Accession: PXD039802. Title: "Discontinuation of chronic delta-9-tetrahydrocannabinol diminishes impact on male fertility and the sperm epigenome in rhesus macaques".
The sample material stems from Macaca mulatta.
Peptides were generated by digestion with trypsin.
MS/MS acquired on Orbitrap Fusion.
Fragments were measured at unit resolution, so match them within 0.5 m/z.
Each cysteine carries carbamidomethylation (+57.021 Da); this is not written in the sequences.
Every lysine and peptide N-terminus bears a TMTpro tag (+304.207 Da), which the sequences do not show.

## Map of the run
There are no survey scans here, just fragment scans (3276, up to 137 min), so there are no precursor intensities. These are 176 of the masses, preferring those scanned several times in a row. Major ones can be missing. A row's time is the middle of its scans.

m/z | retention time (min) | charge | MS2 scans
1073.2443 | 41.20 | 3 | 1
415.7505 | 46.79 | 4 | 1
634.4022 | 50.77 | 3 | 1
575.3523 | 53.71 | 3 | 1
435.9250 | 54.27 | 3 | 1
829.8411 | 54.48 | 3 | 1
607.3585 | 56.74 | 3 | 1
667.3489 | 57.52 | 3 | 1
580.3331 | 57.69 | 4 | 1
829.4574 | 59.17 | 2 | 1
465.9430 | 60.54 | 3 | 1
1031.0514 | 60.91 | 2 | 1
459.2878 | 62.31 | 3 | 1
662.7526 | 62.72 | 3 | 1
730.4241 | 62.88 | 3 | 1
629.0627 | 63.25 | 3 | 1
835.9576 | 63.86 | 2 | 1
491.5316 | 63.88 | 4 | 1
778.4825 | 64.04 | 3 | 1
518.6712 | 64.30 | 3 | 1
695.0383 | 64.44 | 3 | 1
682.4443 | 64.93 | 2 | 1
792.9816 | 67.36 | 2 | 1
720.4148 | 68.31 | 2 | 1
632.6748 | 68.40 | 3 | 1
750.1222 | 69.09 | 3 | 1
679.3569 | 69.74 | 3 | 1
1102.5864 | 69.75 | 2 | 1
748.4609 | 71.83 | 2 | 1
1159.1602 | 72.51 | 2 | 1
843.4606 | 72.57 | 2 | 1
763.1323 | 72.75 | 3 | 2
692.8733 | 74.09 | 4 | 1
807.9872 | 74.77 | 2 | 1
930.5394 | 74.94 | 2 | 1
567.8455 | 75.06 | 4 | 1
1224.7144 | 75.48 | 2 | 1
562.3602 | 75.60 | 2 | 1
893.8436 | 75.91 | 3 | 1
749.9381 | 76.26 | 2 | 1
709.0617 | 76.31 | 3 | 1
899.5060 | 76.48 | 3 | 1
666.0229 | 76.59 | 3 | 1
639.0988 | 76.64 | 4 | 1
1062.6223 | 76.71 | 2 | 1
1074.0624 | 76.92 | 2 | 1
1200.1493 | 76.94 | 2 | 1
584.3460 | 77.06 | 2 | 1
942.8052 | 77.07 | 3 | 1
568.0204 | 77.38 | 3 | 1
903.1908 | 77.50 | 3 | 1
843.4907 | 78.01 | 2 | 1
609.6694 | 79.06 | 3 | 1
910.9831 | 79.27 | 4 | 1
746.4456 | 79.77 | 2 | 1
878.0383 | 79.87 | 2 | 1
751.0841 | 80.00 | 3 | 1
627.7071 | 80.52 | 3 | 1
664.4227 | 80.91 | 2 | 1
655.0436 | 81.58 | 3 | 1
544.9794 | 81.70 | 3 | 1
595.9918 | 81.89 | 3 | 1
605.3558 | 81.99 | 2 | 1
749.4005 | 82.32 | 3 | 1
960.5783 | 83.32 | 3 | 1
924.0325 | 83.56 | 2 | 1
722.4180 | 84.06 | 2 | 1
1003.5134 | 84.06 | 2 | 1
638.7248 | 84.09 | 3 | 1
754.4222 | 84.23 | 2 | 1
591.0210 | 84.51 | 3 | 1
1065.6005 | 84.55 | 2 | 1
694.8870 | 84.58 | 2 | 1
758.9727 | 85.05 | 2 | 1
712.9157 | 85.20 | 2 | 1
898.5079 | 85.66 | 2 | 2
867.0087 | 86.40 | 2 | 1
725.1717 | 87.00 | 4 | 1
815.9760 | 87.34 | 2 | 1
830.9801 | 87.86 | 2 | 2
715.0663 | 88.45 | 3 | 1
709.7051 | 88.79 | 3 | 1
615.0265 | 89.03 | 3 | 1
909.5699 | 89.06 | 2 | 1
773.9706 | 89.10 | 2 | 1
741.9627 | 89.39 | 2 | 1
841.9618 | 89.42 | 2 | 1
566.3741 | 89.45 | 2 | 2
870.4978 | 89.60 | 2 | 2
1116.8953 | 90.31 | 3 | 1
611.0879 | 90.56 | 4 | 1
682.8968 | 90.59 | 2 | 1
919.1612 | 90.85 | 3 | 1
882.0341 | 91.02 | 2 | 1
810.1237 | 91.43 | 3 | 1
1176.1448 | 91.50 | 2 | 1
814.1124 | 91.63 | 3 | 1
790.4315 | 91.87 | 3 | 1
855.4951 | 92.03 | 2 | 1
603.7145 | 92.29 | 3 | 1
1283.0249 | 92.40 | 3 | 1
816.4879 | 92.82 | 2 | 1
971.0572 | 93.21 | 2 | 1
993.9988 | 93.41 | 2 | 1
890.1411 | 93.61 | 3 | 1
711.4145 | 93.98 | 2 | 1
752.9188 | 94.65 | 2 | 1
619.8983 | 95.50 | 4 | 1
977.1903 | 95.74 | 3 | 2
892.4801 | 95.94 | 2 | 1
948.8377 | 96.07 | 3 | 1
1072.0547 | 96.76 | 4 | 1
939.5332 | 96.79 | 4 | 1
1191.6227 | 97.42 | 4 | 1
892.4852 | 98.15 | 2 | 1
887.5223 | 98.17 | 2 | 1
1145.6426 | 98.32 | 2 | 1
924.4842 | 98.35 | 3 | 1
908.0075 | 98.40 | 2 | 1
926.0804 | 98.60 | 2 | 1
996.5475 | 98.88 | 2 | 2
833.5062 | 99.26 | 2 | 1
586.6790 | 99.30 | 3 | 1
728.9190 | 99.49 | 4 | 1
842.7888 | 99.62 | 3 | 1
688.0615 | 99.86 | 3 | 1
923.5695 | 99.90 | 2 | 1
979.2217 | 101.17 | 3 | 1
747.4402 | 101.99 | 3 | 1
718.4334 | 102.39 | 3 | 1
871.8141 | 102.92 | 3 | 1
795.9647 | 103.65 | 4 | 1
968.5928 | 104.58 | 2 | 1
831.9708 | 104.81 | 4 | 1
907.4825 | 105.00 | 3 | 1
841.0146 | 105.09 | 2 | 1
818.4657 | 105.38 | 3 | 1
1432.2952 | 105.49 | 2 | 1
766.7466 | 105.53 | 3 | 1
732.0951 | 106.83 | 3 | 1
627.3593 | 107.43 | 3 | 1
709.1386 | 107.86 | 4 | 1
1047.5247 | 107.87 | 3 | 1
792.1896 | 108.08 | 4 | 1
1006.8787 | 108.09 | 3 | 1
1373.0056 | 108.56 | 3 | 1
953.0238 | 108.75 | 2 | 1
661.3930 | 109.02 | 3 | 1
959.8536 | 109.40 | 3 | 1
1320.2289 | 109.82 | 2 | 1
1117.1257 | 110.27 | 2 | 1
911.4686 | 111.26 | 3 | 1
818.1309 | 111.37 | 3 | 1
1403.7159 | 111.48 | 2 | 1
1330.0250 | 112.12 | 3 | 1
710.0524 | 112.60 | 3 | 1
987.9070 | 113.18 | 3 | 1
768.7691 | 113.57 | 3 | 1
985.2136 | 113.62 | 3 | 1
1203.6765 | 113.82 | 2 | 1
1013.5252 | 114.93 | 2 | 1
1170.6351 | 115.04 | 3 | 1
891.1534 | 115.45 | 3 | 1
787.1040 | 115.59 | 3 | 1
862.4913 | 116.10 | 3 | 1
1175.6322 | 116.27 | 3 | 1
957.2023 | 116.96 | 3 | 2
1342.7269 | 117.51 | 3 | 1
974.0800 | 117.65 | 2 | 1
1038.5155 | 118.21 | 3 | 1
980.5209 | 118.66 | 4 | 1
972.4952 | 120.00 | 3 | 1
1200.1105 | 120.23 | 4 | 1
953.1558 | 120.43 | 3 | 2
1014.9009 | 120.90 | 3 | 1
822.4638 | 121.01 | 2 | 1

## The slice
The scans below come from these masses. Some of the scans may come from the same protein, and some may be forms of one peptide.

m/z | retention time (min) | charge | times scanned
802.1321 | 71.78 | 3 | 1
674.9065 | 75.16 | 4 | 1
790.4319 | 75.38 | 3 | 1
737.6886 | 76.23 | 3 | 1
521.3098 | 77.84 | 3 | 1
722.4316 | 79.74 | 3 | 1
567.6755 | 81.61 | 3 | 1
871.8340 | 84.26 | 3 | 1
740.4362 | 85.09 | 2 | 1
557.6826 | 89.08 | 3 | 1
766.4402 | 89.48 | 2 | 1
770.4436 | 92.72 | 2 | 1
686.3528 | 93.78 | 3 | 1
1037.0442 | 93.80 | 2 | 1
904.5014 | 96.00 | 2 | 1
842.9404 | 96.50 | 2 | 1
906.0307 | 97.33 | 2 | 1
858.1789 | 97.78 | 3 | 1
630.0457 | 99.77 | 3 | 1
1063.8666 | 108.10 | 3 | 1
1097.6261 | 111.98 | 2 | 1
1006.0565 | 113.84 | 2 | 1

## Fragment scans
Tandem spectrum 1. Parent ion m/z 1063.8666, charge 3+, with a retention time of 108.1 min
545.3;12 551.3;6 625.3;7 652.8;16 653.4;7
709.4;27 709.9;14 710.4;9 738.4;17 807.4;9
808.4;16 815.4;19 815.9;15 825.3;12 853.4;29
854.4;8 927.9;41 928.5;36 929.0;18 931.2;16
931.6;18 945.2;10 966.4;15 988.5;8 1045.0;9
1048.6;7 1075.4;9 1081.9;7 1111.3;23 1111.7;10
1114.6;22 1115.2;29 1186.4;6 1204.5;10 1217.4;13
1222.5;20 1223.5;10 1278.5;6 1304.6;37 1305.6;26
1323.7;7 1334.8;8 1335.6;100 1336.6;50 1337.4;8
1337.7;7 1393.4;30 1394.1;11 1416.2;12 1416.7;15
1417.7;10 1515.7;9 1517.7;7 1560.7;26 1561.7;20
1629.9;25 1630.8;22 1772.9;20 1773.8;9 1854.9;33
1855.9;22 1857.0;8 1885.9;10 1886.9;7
Proposed sequence: CCISYSFLPQPDLPQLIGNHWPSR, 0.99
Source protein: Beta-defensin (DEFB132, A0A5F7ZRE1)
Fragment annotation: 545.3 y(4); 625.3 b(2); 652.8 y(11)++; 709.4 y(12)++; 738.4 b(3); 815.4 y(14)++; 825.3 b(4); 853.4 y(7); 854.4 y(7) M+1; 927.9 y(16)++; 966.4 y(8); 988.5 b(5); 1075.4 b(6); 1204.5 b(7)-H2O; 1222.5 b(7); 1223.5 b(7) M+1; 1304.6 y(11); 1305.6 y(11) M+1; 1323.7 b(20)++; 1335.6 b(8); 1336.6 b(8) M+1; 1416.7 b(21)++; 1515.7 y(13)-NH3; 1560.7 b(10); 1561.7 b(10) M+1; 1629.9 y(14); 1630.8 y(14) M+1; 1772.9 b(12); 1773.8 b(12) M+1; 1854.9 y(16); 1855.9 y(16) M+1; 1885.9 b(13); 1886.9 b(13) M+1

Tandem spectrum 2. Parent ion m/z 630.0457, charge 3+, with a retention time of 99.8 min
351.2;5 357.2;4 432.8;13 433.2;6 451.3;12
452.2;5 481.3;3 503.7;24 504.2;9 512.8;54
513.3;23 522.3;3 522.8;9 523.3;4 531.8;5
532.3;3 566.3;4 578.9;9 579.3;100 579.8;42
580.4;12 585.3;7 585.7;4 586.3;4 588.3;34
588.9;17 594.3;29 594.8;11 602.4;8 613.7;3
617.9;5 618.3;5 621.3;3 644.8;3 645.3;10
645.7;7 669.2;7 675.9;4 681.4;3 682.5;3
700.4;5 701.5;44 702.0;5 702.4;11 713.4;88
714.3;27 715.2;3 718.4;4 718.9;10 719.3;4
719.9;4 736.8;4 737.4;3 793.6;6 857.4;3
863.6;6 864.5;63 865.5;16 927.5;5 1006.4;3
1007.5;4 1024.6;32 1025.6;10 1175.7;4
Proposed sequence: ALLVYPTLPEALQR, 0.90
Source protein: N-acetylglucosamine-1-phosphotransferase subunit gamma (GNPTG, A0A5F7ZNW0)
Fragment annotation: 432.8 b(5)++; 503.7 y(9)-H2O++; 512.8 y(9)++; 522.8 b(7)-H2O++; 531.8 b(7)++; 579.3 b(8)-H2O++; 588.3 b(8)++; 594.3 y(10)++; 602.4 b(3); 700.4 y(12)++; 701.5 b(4) or b(10)++; 713.4 y(6); 714.3 y(6) M+1; 793.6 b(12)++; 857.4 b(13)++; 864.5 b(5); 865.5 b(5) M+1; 927.5 y(8); 1024.6 y(9); 1025.6 y(9) M+1; 1175.7 b(8)

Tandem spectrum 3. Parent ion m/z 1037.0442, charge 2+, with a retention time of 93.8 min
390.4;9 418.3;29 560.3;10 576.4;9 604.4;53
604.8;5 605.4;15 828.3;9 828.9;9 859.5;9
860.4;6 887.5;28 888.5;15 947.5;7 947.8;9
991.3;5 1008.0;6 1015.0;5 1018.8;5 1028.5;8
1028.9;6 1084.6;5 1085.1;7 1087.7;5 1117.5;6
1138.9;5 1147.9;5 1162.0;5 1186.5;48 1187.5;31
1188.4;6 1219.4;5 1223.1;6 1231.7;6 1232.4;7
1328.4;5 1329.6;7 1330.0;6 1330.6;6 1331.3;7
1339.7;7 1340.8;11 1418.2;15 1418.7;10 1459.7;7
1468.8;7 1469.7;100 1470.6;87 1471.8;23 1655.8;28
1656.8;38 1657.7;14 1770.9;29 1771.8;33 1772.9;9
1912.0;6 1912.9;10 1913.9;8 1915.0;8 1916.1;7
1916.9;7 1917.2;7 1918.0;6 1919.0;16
Proposed sequence: LWPWPQNIQTSDQR, 0.70
Source protein: Beta-hexosaminidase (HEXA, F7GQ07), if the peptide is right
Fragment annotation: 390.4 a(1); 418.3 b(1); 576.4 a(2); 604.4 b(2); 828.3 y(13)++; 859.5 a(4); 887.5 b(4); 888.5 b(4) M+1; 1084.6 a(6); 1186.5 y(10); 1187.5 y(10) M+1; 1339.7 b(8); 1469.7 y(12); 1470.6 y(12) M+1; 1655.8 b(11) or y(13); 1770.9 b(12); 1771.8 b(12) M+1

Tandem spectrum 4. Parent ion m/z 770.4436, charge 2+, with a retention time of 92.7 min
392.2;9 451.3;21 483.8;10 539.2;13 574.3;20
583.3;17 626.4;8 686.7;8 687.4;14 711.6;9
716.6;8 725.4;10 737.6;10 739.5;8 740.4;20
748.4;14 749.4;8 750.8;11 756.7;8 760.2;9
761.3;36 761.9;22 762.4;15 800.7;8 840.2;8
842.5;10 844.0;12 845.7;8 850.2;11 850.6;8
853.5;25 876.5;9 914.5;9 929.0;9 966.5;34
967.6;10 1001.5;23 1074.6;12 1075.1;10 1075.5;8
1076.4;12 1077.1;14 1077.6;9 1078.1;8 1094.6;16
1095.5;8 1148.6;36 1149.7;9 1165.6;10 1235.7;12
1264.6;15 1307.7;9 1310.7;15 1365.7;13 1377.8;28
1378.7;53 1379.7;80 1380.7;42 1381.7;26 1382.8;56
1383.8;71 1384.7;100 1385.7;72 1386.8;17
Proposed sequence: SFSNLIQAVTR, 0.99
Source protein: Aminopeptidase (ANPEP, F6VKN1)
Fragment annotation: 392.2 b(1); 539.2 b(2); 574.3 y(5); 626.4 b(3); 687.4 y(6); 740.4 b(4); 761.3 precursor-H2O++; 853.5 b(5); 914.5 y(8); 966.5 b(6); 967.6 b(6) M+1; 1001.5 y(9); 1094.6 b(7); 1095.5 b(7) M+1; 1148.6 y(10); 1149.7 y(10) M+1; 1165.6 b(8); 1264.6 b(9); 1365.7 b(10)

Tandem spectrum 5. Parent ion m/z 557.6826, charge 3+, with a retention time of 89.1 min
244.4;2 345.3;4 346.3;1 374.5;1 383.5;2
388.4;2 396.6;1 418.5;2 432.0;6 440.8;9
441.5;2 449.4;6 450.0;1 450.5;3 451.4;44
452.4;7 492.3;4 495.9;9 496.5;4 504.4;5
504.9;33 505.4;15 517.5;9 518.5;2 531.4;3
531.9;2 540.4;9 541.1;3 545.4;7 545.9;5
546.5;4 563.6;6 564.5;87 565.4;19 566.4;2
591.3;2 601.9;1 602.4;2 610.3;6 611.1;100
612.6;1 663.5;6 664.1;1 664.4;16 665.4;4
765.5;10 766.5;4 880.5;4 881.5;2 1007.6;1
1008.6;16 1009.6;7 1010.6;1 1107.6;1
Proposed sequence: LVFTDQVLK, 0.99
Source protein: Hyaluronidase (EGK_14090, A0A8J8Y560)
Fragment annotation: 383.5 b(4)++; 418.5 b(1); 432.0 b(5)-H2O++; 440.8 b(5)++; 451.4 y(1); 452.4 y(1) M+1; 495.9 b(6)-H2O++ or y(6)-NH3++; 504.4 y(6)++; 517.5 b(2); 518.5 b(2) M+1; 545.4 b(7)-H2O++; 564.5 y(2); 565.4 y(2) M+1; 611.1 b(8)++; 663.5 y(3); 664.4 b(3); 665.4 b(3) M+1; 765.5 b(4); 766.5 b(4) M+1; 880.5 b(5); 881.5 b(5) M+1; 1008.6 b(6); 1009.6 b(6) M+1; 1107.6 b(7)

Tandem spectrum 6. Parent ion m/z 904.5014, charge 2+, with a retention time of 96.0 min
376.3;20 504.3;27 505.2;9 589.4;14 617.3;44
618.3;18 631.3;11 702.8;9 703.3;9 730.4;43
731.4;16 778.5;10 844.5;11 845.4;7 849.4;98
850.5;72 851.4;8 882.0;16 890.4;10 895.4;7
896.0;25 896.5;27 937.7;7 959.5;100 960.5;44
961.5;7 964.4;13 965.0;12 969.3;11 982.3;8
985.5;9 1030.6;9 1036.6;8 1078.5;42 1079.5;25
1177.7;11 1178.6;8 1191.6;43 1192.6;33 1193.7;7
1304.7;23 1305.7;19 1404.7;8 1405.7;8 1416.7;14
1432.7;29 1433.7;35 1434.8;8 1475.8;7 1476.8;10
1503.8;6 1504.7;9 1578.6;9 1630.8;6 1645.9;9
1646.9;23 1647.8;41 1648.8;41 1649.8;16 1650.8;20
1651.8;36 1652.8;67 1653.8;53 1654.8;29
Proposed sequence: AQIINDAFNLASAR, 0.99
Source protein: Aminopeptidase (ANPEP, F6VKN1)
Fragment annotation: 376.3 b(1); 504.3 b(2); 505.2 b(2) M+1; 589.4 a(3); 617.3 b(3); 618.3 b(3) M+1; 631.3 y(6); 730.4 b(4); 731.4 b(4) M+1; 778.5 y(7); 844.5 b(5); 845.4 b(5) M+1; 849.4 y(8); 895.4 precursor-H2O++; 959.5 b(6); 960.5 b(6) M+1; 964.4 y(9); 1030.6 b(7); 1078.5 y(10); 1079.5 y(10) M+1; 1177.7 b(8); 1178.6 b(8) M+1; 1191.6 y(11); 1192.6 y(11) M+1; 1304.7 y(12); 1305.7 y(12) M+1; 1404.7 b(10); 1405.7 b(10) M+1; 1432.7 y(13); 1475.8 b(11)

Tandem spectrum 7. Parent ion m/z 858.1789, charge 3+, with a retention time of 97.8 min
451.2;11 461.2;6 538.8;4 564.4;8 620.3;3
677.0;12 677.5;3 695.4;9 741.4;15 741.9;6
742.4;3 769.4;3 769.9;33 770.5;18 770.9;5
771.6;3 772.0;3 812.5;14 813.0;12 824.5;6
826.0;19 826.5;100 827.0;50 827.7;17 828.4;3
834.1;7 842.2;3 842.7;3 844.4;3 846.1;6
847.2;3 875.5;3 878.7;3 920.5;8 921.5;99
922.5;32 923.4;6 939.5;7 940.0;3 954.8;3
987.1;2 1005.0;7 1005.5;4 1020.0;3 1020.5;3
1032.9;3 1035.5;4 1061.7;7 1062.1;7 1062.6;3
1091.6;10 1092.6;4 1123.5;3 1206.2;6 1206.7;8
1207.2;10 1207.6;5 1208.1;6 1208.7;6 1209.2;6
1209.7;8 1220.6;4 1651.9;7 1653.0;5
Proposed sequence: LKPEYLEGLPEMLK, 0.99
Source protein: Glutathione S-transferase (GSTM5, F6WWX7)
Fragment annotation: 451.2 y(1); 461.2 y(5)++; 538.8 b(4)++; 564.4 y(2); 620.3 b(5)++; 677.0 b(6)++; 695.4 y(3); 741.4 b(7)++; 769.9 b(8)++; 824.5 y(4); 826.5 b(9)++; 921.5 y(5); 922.5 y(5) M+1; 939.5 b(11)++; 1005.0 b(12)++; 1061.7 b(13)++; 1091.6 y(7); 1092.6 y(7) M+1; 1220.6 y(8); 1651.9 b(9); 1653.0 b(9) M+1

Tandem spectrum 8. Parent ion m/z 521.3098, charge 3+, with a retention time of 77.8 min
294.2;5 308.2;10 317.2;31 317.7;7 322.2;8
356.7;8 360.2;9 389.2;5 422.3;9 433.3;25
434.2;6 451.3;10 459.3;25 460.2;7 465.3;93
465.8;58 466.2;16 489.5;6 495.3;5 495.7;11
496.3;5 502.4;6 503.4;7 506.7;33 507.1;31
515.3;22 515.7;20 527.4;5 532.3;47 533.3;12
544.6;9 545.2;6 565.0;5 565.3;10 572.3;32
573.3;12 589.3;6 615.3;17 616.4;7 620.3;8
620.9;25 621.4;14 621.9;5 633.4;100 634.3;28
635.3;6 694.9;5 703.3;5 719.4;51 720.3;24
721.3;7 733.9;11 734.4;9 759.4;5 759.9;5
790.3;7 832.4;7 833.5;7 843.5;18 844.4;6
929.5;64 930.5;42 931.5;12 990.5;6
Proposed sequence: QVTPLFIHFR, 0.99
Source protein: Aminopeptidase (ANPEP, F6VKN1)
Fragment annotation: 317.2 b(3)++; 322.2 y(2); 360.2 y(5)++; 422.3 b(5)++; 433.3 b(1); 434.2 b(1) M+1; 459.3 y(3); 460.2 y(3) M+1; 465.3 y(7)++; 495.7 b(6)++; 515.7 y(8)++; 532.3 b(2); 533.3 b(2) M+1; 565.3 y(9)++; 572.3 y(4); 573.3 y(4) M+1; 615.3 b(3)-H2O; 620.9 b(8)++; 633.4 b(3); 634.3 b(3) M+1; 719.4 y(5); 720.3 y(5) M+1; 832.4 y(6); 843.5 b(5); 844.4 b(5) M+1; 929.5 y(7); 930.5 y(7) M+1; 990.5 b(6)

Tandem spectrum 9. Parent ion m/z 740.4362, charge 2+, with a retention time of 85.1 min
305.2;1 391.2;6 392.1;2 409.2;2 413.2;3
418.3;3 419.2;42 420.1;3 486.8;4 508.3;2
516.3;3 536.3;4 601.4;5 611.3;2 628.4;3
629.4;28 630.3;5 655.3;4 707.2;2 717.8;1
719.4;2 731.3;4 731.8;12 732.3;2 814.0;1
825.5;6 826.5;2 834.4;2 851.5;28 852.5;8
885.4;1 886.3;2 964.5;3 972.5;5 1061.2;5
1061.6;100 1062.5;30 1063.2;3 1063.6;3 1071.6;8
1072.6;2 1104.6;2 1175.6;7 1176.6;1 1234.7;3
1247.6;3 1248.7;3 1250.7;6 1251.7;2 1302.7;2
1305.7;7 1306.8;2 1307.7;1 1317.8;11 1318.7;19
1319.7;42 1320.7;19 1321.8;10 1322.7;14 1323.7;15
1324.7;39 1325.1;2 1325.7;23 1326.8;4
Proposed sequence: NPLPVFVYAR, 0.99
Source protein: Hyaluronidase (EGK_14090, A0A8J8Y560)
Fragment annotation: 409.2 y(3); 419.2 b(1); 420.1 b(1) M+1; 508.3 y(4); 516.3 b(2); 601.4 a(3); 611.3 b(3)-H2O; 629.4 b(3); 630.3 b(3) M+1; 655.3 y(5); 825.5 b(5); 826.5 b(5) M+1; 851.5 y(7); 852.5 y(7) M+1; 964.5 y(8); 972.5 b(6); 1061.6 y(9); 1062.5 y(9) M+1; 1071.6 b(7); 1072.6 b(7) M+1; 1234.7 b(8); 1305.7 b(9); 1306.8 b(9) M+1

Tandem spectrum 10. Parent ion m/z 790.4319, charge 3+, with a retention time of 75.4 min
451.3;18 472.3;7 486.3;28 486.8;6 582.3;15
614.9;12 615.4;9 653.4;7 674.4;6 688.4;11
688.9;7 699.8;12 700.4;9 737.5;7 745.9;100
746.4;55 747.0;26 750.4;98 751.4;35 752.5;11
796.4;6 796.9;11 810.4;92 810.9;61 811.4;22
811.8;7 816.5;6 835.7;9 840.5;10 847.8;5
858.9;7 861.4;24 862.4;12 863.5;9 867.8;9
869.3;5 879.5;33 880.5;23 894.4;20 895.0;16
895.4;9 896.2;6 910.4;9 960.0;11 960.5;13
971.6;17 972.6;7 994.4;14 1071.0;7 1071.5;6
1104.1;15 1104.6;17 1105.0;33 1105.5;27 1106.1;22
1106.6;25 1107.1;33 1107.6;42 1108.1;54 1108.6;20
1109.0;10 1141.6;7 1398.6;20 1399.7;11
Proposed sequence: KSFPCFDEPAMK, 0.99
Source protein: Aminopeptidase (ANPEP, F6VKN1)
Fragment annotation: 451.3 y(1); 486.3 b(3)++; 582.3 y(2); 614.9 b(5)++; 653.4 y(3); 688.4 b(6)++; 699.8 y(9)++; 737.5 b(1); 745.9 b(7)++; 750.4 y(4); 751.4 y(4) M+1; 810.4 b(8)++; 858.9 b(9)++; 861.4 y(5)-H2O; 879.5 y(5); 880.5 y(5) M+1; 894.4 b(10)++; 960.0 b(11)++; 971.6 b(3); 972.6 b(3) M+1; 994.4 y(6); 1141.6 y(7); 1398.6 y(9); 1399.7 y(9) M+1

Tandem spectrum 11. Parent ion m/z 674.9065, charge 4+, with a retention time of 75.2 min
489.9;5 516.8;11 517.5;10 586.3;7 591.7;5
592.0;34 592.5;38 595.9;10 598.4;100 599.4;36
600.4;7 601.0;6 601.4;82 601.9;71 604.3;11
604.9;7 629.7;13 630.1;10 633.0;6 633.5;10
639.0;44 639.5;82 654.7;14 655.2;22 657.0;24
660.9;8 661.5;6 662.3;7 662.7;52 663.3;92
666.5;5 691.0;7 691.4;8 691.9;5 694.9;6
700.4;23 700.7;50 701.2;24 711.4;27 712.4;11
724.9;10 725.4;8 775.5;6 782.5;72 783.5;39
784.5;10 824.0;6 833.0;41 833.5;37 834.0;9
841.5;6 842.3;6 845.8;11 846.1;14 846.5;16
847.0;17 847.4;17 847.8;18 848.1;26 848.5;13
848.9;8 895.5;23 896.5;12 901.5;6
Proposed sequence: KIQTQLQTDHLAIPVINR, 0.99
Source protein: Aminopeptidase (ANPEP, F6VKN1)
Fragment annotation: 516.8 y(9)++; 598.4 y(5); 599.4 y(5) M+1; 604.3 b(5)++; 660.9 b(6)++; 700.7 b(13)+++; 711.4 y(6); 712.4 y(6) M+1; 724.9 b(7)++; 782.5 y(7); 783.5 y(7) M+1; 833.0 b(9)++; 895.5 y(8); 896.5 y(8) M+1; 901.5 b(10)++

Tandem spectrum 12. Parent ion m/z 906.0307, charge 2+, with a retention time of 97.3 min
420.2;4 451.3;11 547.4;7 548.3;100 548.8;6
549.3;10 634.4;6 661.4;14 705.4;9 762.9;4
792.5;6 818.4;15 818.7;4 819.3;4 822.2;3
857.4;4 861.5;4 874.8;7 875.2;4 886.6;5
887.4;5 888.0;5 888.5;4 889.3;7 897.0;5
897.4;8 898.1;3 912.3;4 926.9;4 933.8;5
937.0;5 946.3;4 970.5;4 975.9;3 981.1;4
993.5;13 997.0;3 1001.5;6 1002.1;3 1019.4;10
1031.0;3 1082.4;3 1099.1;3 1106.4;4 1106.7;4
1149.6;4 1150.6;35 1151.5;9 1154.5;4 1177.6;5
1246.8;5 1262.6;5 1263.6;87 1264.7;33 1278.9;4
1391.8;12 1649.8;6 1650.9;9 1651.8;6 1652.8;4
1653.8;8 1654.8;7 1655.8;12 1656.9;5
Proposed sequence: DLTALSNMLPK, 0.99
Source protein: Aminopeptidase (ANPEP, F6VKN1)
Fragment annotation: 420.2 b(1); 451.3 y(1); 548.3 y(2); 634.4 b(3); 661.4 y(3); 705.4 b(4); 792.5 y(4); 818.4 b(5); 887.4 b(6)-H2O; 897.0 precursor-H2O++; 993.5 y(6); 1001.5 b(7)-H2O; 1019.4 b(7); 1106.7 y(7); 1150.6 b(8); 1151.5 b(8) M+1; 1177.6 y(8); 1246.8 b(9)-NH3; 1263.6 b(9); 1264.7 b(9) M+1; 1391.8 y(10)

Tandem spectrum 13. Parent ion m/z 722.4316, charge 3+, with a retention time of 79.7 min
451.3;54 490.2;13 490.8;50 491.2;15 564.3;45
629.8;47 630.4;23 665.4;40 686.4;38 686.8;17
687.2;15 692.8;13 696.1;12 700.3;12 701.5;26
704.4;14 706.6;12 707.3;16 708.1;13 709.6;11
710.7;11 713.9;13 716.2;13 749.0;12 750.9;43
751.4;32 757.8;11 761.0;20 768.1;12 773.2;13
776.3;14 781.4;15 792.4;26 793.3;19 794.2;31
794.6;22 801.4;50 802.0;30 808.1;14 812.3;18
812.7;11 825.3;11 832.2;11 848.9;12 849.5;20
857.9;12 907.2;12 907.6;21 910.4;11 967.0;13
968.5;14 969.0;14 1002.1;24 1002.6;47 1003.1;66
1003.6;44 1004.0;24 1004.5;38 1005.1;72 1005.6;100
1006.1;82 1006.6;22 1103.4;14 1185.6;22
Proposed sequence: AGKDFMLETIK, 0.99
Source protein: Hyaluronidase (EGK_14090, A0A8J8Y560)
Fragment annotation: 451.3 y(1); 490.8 b(4)++; 564.3 y(2); 629.8 b(6)++; 665.4 y(3); 686.4 b(7)++; 750.9 b(8)++; 794.6 y(4); 801.4 b(9)++; 848.9 b(10)-H2O++; 857.9 b(10)++ or y(9)-H2O++; 907.6 y(5); 1185.6 y(7)

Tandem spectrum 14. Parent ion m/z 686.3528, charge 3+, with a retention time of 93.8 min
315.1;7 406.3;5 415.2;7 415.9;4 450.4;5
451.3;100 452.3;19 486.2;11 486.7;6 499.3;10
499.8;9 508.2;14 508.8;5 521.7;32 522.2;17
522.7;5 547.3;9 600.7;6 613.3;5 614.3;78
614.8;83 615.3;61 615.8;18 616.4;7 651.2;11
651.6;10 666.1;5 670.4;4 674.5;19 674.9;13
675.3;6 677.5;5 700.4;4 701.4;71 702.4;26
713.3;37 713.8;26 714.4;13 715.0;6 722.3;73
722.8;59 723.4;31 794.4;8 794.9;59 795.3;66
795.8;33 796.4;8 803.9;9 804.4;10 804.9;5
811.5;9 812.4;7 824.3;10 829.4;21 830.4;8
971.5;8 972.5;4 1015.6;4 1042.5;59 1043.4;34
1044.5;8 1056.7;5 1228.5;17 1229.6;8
Proposed sequence: EMMQFAWQSYK, 0.99
Source protein: alpha-1,2-Mannosidase (MAN1C1, A0A5K1V073)
Fragment annotation: 406.3 a(1); 415.2 y(4)++; 451.3 y(1); 452.3 y(1) M+1; 486.2 b(5)++; 499.3 y(5)-H2O++; 508.2 y(5)++; 521.7 b(6)++; 547.3 b(2)-H2O; 614.3 y(2); 614.8 b(7)++; 701.4 y(3); 702.4 y(3) M+1; 713.3 b(9)-H2O++; 722.3 b(9)++; 794.9 b(10)-H2O++; 811.5 y(4)-H2O; 824.3 b(4); 829.4 y(4); 830.4 y(4) M+1; 971.5 b(5); 972.5 b(5) M+1; 1015.6 y(5); 1042.5 b(6); 1043.4 b(6) M+1; 1228.5 b(7); 1229.6 b(7) M+1

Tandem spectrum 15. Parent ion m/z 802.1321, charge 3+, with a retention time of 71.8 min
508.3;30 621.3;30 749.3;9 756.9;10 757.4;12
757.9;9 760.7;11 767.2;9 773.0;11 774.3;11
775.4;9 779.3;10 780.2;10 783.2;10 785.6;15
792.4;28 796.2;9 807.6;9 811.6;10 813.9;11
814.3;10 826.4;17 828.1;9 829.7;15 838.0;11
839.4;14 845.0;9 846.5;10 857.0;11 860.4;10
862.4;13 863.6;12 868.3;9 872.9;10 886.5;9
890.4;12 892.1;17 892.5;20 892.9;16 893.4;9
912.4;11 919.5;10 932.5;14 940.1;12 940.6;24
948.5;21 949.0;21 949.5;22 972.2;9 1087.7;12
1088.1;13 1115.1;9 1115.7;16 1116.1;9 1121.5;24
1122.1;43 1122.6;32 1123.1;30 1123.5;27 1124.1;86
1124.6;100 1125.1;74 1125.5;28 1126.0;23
Proposed sequence: no peptide assigned

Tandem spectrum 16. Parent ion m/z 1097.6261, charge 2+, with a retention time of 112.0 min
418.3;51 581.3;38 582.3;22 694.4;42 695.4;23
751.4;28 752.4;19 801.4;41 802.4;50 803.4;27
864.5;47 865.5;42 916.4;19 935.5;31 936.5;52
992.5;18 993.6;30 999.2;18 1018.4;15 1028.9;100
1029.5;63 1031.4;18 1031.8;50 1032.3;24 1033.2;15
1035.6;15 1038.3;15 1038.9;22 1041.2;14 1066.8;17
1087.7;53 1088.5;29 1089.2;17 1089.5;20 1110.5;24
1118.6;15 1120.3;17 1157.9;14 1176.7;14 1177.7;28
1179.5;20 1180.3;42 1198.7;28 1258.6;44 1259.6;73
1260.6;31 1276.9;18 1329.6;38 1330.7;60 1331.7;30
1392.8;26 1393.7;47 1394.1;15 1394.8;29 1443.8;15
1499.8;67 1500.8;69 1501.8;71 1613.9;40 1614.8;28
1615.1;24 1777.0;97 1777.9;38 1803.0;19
Proposed sequence: LYIGLAGLATDVQ[Deamidated]TVAQR, 0.50 or LYIGLAGLATDVQTVAQ[Deamidated]R, 0.30
Source protein: Proteasome subunit beta (PSMB3, A0A1D5QJA3), if the peptide is right
Fragment annotation for the leading candidate: 418.3 b(1); 581.3 b(2); 694.4 b(3); 695.4 b(3) M+1; 751.4 b(4); 802.4 y(7); 803.4 y(7) M+1; 864.5 b(5); 935.5 b(6); 992.5 b(7); 1018.4 y(9); 1087.7 b(8)-H2O; 1088.5 b(8)-H2O M+1; 1089.5 y(10); 1176.7 b(9); 1259.6 y(12); 1260.6 y(12) M+1; 1330.7 y(13); 1331.7 y(13) M+1; 1392.8 b(11); 1443.8 y(14); 1500.8 y(15); 1501.8 y(15) M+1; 1613.9 y(16); 1614.8 y(16) M+1; 1777.0 y(17); 1777.9 y(17) M+1; 1803.0 b(15)-H2O

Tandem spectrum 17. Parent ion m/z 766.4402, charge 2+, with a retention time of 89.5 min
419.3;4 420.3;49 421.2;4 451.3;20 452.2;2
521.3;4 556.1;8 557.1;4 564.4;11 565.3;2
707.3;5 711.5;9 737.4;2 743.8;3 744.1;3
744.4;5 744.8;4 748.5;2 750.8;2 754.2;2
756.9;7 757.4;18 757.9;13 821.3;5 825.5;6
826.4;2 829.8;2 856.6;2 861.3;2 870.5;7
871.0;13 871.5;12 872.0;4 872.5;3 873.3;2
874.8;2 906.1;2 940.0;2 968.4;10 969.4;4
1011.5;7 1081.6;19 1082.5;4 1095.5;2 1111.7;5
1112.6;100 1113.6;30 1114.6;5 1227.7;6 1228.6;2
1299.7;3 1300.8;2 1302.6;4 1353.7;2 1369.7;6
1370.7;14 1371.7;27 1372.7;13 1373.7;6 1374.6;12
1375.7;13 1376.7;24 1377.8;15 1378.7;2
Proposed sequence: DTHYFIK, 0.99
Source protein: Teneurin-1 (TENM1, A0A1D5R531)
Fragment annotation: 420.3 b(1); 421.2 b(1) M+1; 451.3 y(1); 452.2 y(1) M+1; 521.3 b(2); 564.4 y(2); 565.3 y(2) M+1; 711.5 y(3); 757.4 precursor-H2O++; 821.3 b(4); 968.4 b(5); 969.4 b(5) M+1; 1011.5 y(5); 1081.6 b(6); 1082.5 b(6) M+1; 1112.6 y(6); 1113.6 y(6) M+1

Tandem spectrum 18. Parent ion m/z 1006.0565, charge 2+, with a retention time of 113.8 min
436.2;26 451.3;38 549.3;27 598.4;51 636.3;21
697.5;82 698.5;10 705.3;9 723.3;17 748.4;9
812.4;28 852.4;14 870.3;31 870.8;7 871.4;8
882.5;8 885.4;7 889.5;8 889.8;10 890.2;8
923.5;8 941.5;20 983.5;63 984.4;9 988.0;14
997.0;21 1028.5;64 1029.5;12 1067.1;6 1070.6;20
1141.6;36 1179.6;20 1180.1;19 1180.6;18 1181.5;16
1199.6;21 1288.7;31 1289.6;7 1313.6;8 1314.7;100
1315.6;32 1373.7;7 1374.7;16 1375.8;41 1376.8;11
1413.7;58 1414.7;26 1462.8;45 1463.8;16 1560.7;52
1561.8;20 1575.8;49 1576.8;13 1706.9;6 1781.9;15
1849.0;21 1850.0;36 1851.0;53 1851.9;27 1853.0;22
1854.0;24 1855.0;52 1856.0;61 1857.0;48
Proposed sequence: MLSSFLSEDVFK, 0.99
Source protein: Aminopeptidase (ANPEP, F6VKN1)
Fragment annotation: 436.2 b(1); 451.3 y(1); 549.3 b(2); 598.4 y(2); 636.3 b(3); 697.5 y(3); 698.5 y(3) M+1; 705.3 b(4)-H2O; 723.3 b(4); 812.4 y(4); 852.4 b(5)-H2O; 870.3 b(5); 923.5 y(5)-H2O; 941.5 y(5); 983.5 b(6); 984.4 b(6) M+1; 997.0 precursor-H2O++; 1028.5 y(6); 1029.5 y(6) M+1; 1070.6 b(7); 1141.6 y(7); 1199.6 b(8); 1288.7 y(8); 1289.6 y(8) M+1; 1314.7 b(9); 1315.6 b(9) M+1; 1375.8 y(9); 1376.8 y(9) M+1; 1413.7 b(10); 1414.7 b(10) M+1; 1462.8 y(10); 1463.8 y(10) M+1; 1560.7 b(11); 1561.8 b(11) M+1; 1575.8 y(11); 1576.8 y(11) M+1

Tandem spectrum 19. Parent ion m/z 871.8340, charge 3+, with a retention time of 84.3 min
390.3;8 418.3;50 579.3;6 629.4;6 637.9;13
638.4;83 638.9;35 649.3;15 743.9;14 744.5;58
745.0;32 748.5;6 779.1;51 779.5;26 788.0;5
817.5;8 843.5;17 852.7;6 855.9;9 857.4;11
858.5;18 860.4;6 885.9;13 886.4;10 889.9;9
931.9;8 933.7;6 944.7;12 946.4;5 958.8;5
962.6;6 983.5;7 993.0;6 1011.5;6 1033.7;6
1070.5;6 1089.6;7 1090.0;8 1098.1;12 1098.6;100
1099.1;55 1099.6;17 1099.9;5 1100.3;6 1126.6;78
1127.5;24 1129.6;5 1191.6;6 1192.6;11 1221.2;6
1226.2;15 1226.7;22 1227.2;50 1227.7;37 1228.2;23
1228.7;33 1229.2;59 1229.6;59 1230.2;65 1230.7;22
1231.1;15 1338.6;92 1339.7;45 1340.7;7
Proposed sequence: LPNTLKPDSYQVTLRPY, 0.99
Source protein: Aminopeptidase (ANPEP, F6VKN1)
Fragment annotation: 390.3 a(1); 418.3 b(1); 629.4 b(3); 638.4 b(6)++; 649.3 y(5); 744.5 b(8)++; 748.5 y(6); 779.1 b(9)-H2O++ or b(15)+++; 788.0 b(9)++; 843.5 b(5); 858.5 y(7)-H2O; 860.4 b(10)-H2O++; 885.9 y(12)++; 993.0 y(14)++; 1033.7 b(13)++; 1098.6 y(16)++; 1126.6 y(9); 1127.5 y(9) M+1; 1338.6 y(11); 1339.7 y(11) M+1

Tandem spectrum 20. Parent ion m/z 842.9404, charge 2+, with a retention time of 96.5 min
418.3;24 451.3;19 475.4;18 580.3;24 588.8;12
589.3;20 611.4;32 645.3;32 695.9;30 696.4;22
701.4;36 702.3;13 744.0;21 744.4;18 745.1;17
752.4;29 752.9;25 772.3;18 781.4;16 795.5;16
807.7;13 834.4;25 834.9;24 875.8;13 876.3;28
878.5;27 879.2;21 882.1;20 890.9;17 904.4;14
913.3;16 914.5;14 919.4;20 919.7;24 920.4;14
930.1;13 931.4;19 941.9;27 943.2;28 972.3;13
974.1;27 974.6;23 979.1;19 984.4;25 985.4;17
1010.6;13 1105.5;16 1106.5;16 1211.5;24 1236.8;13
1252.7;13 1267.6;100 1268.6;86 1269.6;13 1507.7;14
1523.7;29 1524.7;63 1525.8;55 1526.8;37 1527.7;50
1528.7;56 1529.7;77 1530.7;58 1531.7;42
Proposed sequence: LGPEAFWFNSGR, 0.90
Source protein: alpha-1,2-Mannosidase (MAN1C1, A0A5K1V073)
Fragment annotation: 418.3 b(1); 475.4 b(2); 580.3 y(5); 701.4 b(4); 702.3 b(4) M+1; 744.4 a(5); 772.3 b(5); 913.3 y(7); 919.4 b(6); 984.4 y(8); 985.4 y(8) M+1; 1105.5 b(7); 1252.7 b(8); 1267.6 y(11); 1268.6 y(11) M+1

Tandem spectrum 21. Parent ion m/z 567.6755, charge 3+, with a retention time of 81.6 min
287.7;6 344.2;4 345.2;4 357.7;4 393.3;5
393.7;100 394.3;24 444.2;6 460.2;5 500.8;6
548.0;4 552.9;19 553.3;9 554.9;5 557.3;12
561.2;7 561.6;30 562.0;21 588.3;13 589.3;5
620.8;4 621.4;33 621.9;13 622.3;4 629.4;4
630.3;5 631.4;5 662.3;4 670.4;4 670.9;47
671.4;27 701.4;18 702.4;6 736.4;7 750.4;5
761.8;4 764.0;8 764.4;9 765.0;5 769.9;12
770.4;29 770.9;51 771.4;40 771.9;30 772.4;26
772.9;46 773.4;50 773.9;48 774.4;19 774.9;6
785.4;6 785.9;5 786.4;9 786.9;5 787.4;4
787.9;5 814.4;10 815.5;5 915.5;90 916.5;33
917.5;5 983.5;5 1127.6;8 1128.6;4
Proposed sequence: IRPDTIIQVWR, 0.99
Source protein: Beta-hexosaminidase (HEXA, F7GQ07)
Fragment annotation: 287.7 b(2)++; 393.7 b(4)++; 444.2 b(5)++; 460.2 y(3); 500.8 b(6)++; 557.3 b(7)++ or b(2)-NH3; 561.6 precursor-H2O+++; 588.3 y(4); 589.3 y(4) M+1; 621.4 b(8)++; 670.9 b(9)++; 671.4 b(3); 701.4 y(5); 702.4 y(5) M+1; 764.4 b(10)++; 786.4 b(4); 814.4 y(6); 815.5 y(6) M+1; 915.5 y(7); 916.5 y(7) M+1; 1127.6 y(9); 1128.6 y(9) M+1

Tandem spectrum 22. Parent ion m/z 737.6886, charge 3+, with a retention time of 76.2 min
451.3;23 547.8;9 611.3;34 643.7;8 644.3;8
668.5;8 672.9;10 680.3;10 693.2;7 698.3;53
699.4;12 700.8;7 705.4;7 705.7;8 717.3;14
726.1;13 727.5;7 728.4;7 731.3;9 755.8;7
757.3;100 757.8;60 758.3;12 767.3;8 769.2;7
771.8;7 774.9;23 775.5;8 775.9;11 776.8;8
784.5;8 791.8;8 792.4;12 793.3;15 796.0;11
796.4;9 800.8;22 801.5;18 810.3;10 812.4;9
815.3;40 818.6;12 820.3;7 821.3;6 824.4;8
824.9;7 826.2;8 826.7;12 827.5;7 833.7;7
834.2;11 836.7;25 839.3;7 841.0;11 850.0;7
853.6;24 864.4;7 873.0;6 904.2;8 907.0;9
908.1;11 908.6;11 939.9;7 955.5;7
Proposed sequence: FYCSCYTNLSCK, 0.90
Source protein: Hyaluronidase (EGK_14090, A0A8J8Y560)
Fragment annotation: 451.3 y(1); 611.3 y(2); 643.7 b(7)++; 680.3 y(3)-H2O; 698.3 y(3); 699.4 y(3) M+1; 700.8 b(8)++; 757.3 b(9)++; 775.5 b(3); 800.8 b(10)++

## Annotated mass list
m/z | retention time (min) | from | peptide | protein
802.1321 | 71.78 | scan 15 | unassigned | -
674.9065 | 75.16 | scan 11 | KIQTQLQTDHLAIPVINR | ANPEP
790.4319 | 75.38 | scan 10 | KSFPCFDEPAMK | ANPEP
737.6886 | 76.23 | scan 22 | FYCSCYTNLSCK | Hyaluronidase (A0A8J8Y560)
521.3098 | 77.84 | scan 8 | QVTPLFIHFR | ANPEP
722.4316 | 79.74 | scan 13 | AGKDFMLETIK | Hyaluronidase (A0A8J8Y560)
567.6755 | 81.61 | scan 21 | IRPDTIIQVWR | HEXA
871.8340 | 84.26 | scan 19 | LPNTLKPDSYQVTLRPY | ANPEP
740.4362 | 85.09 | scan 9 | NPLPVFVYAR | Hyaluronidase (A0A8J8Y560)
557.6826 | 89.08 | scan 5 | LVFTDQVLK | Hyaluronidase (A0A8J8Y560)
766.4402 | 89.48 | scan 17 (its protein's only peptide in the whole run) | DTHYFIK | TENM1 (rests on one peptide)
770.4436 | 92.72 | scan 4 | SFSNLIQAVTR | ANPEP
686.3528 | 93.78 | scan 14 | EMMQFAWQSYK | MAN1C1
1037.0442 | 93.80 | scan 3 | LWPWPQNIQTSDQR (uncertain) | HEXA, if the peptide is right
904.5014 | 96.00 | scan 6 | AQIINDAFNLASAR | ANPEP
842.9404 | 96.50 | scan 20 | LGPEAFWFNSGR | MAN1C1
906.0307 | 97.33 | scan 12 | DLTALSNMLPK | ANPEP
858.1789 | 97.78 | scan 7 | LKPEYLEGLPEMLK | GSTM5
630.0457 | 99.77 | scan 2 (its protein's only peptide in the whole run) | ALLVYPTLPEALQR | GNPTG (rests on one peptide)
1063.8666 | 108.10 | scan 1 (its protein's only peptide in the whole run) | CCISYSFLPQPDLPQLIGNHWPSR | DEFB132 (rests on one peptide)
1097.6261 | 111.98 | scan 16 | LYIGLAGLATDVQ[Deamidated]TVAQR (only a guess) | PSMB3, if the peptide is right
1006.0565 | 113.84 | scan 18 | MLSSFLSEDVFK | ANPEP

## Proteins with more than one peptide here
- Scans 4, 6, 8, 10, 11, 12, 18 and 19: 8 peptides of Aminopeptidase (ANPEP, F6VKN1). These scans cover residues 77-93, 220-231, 243-253, 485-496, 640-671, 724-733 and 896-906 of its 966 residues.
- Scans 5, 9, 13 and 22: 4 peptides of Hyaluronidase (EGK_14090, A0A8J8Y560). These scans cover residues 195-205, 296-314 and 433-444 of its 512 residues.
- Scans 14 and 20: 2 peptides of alpha-1,2-Mannosidase (MAN1C1, A0A5K1V073). These scans cover residues 180-190 and 496-507 of its 630 residues.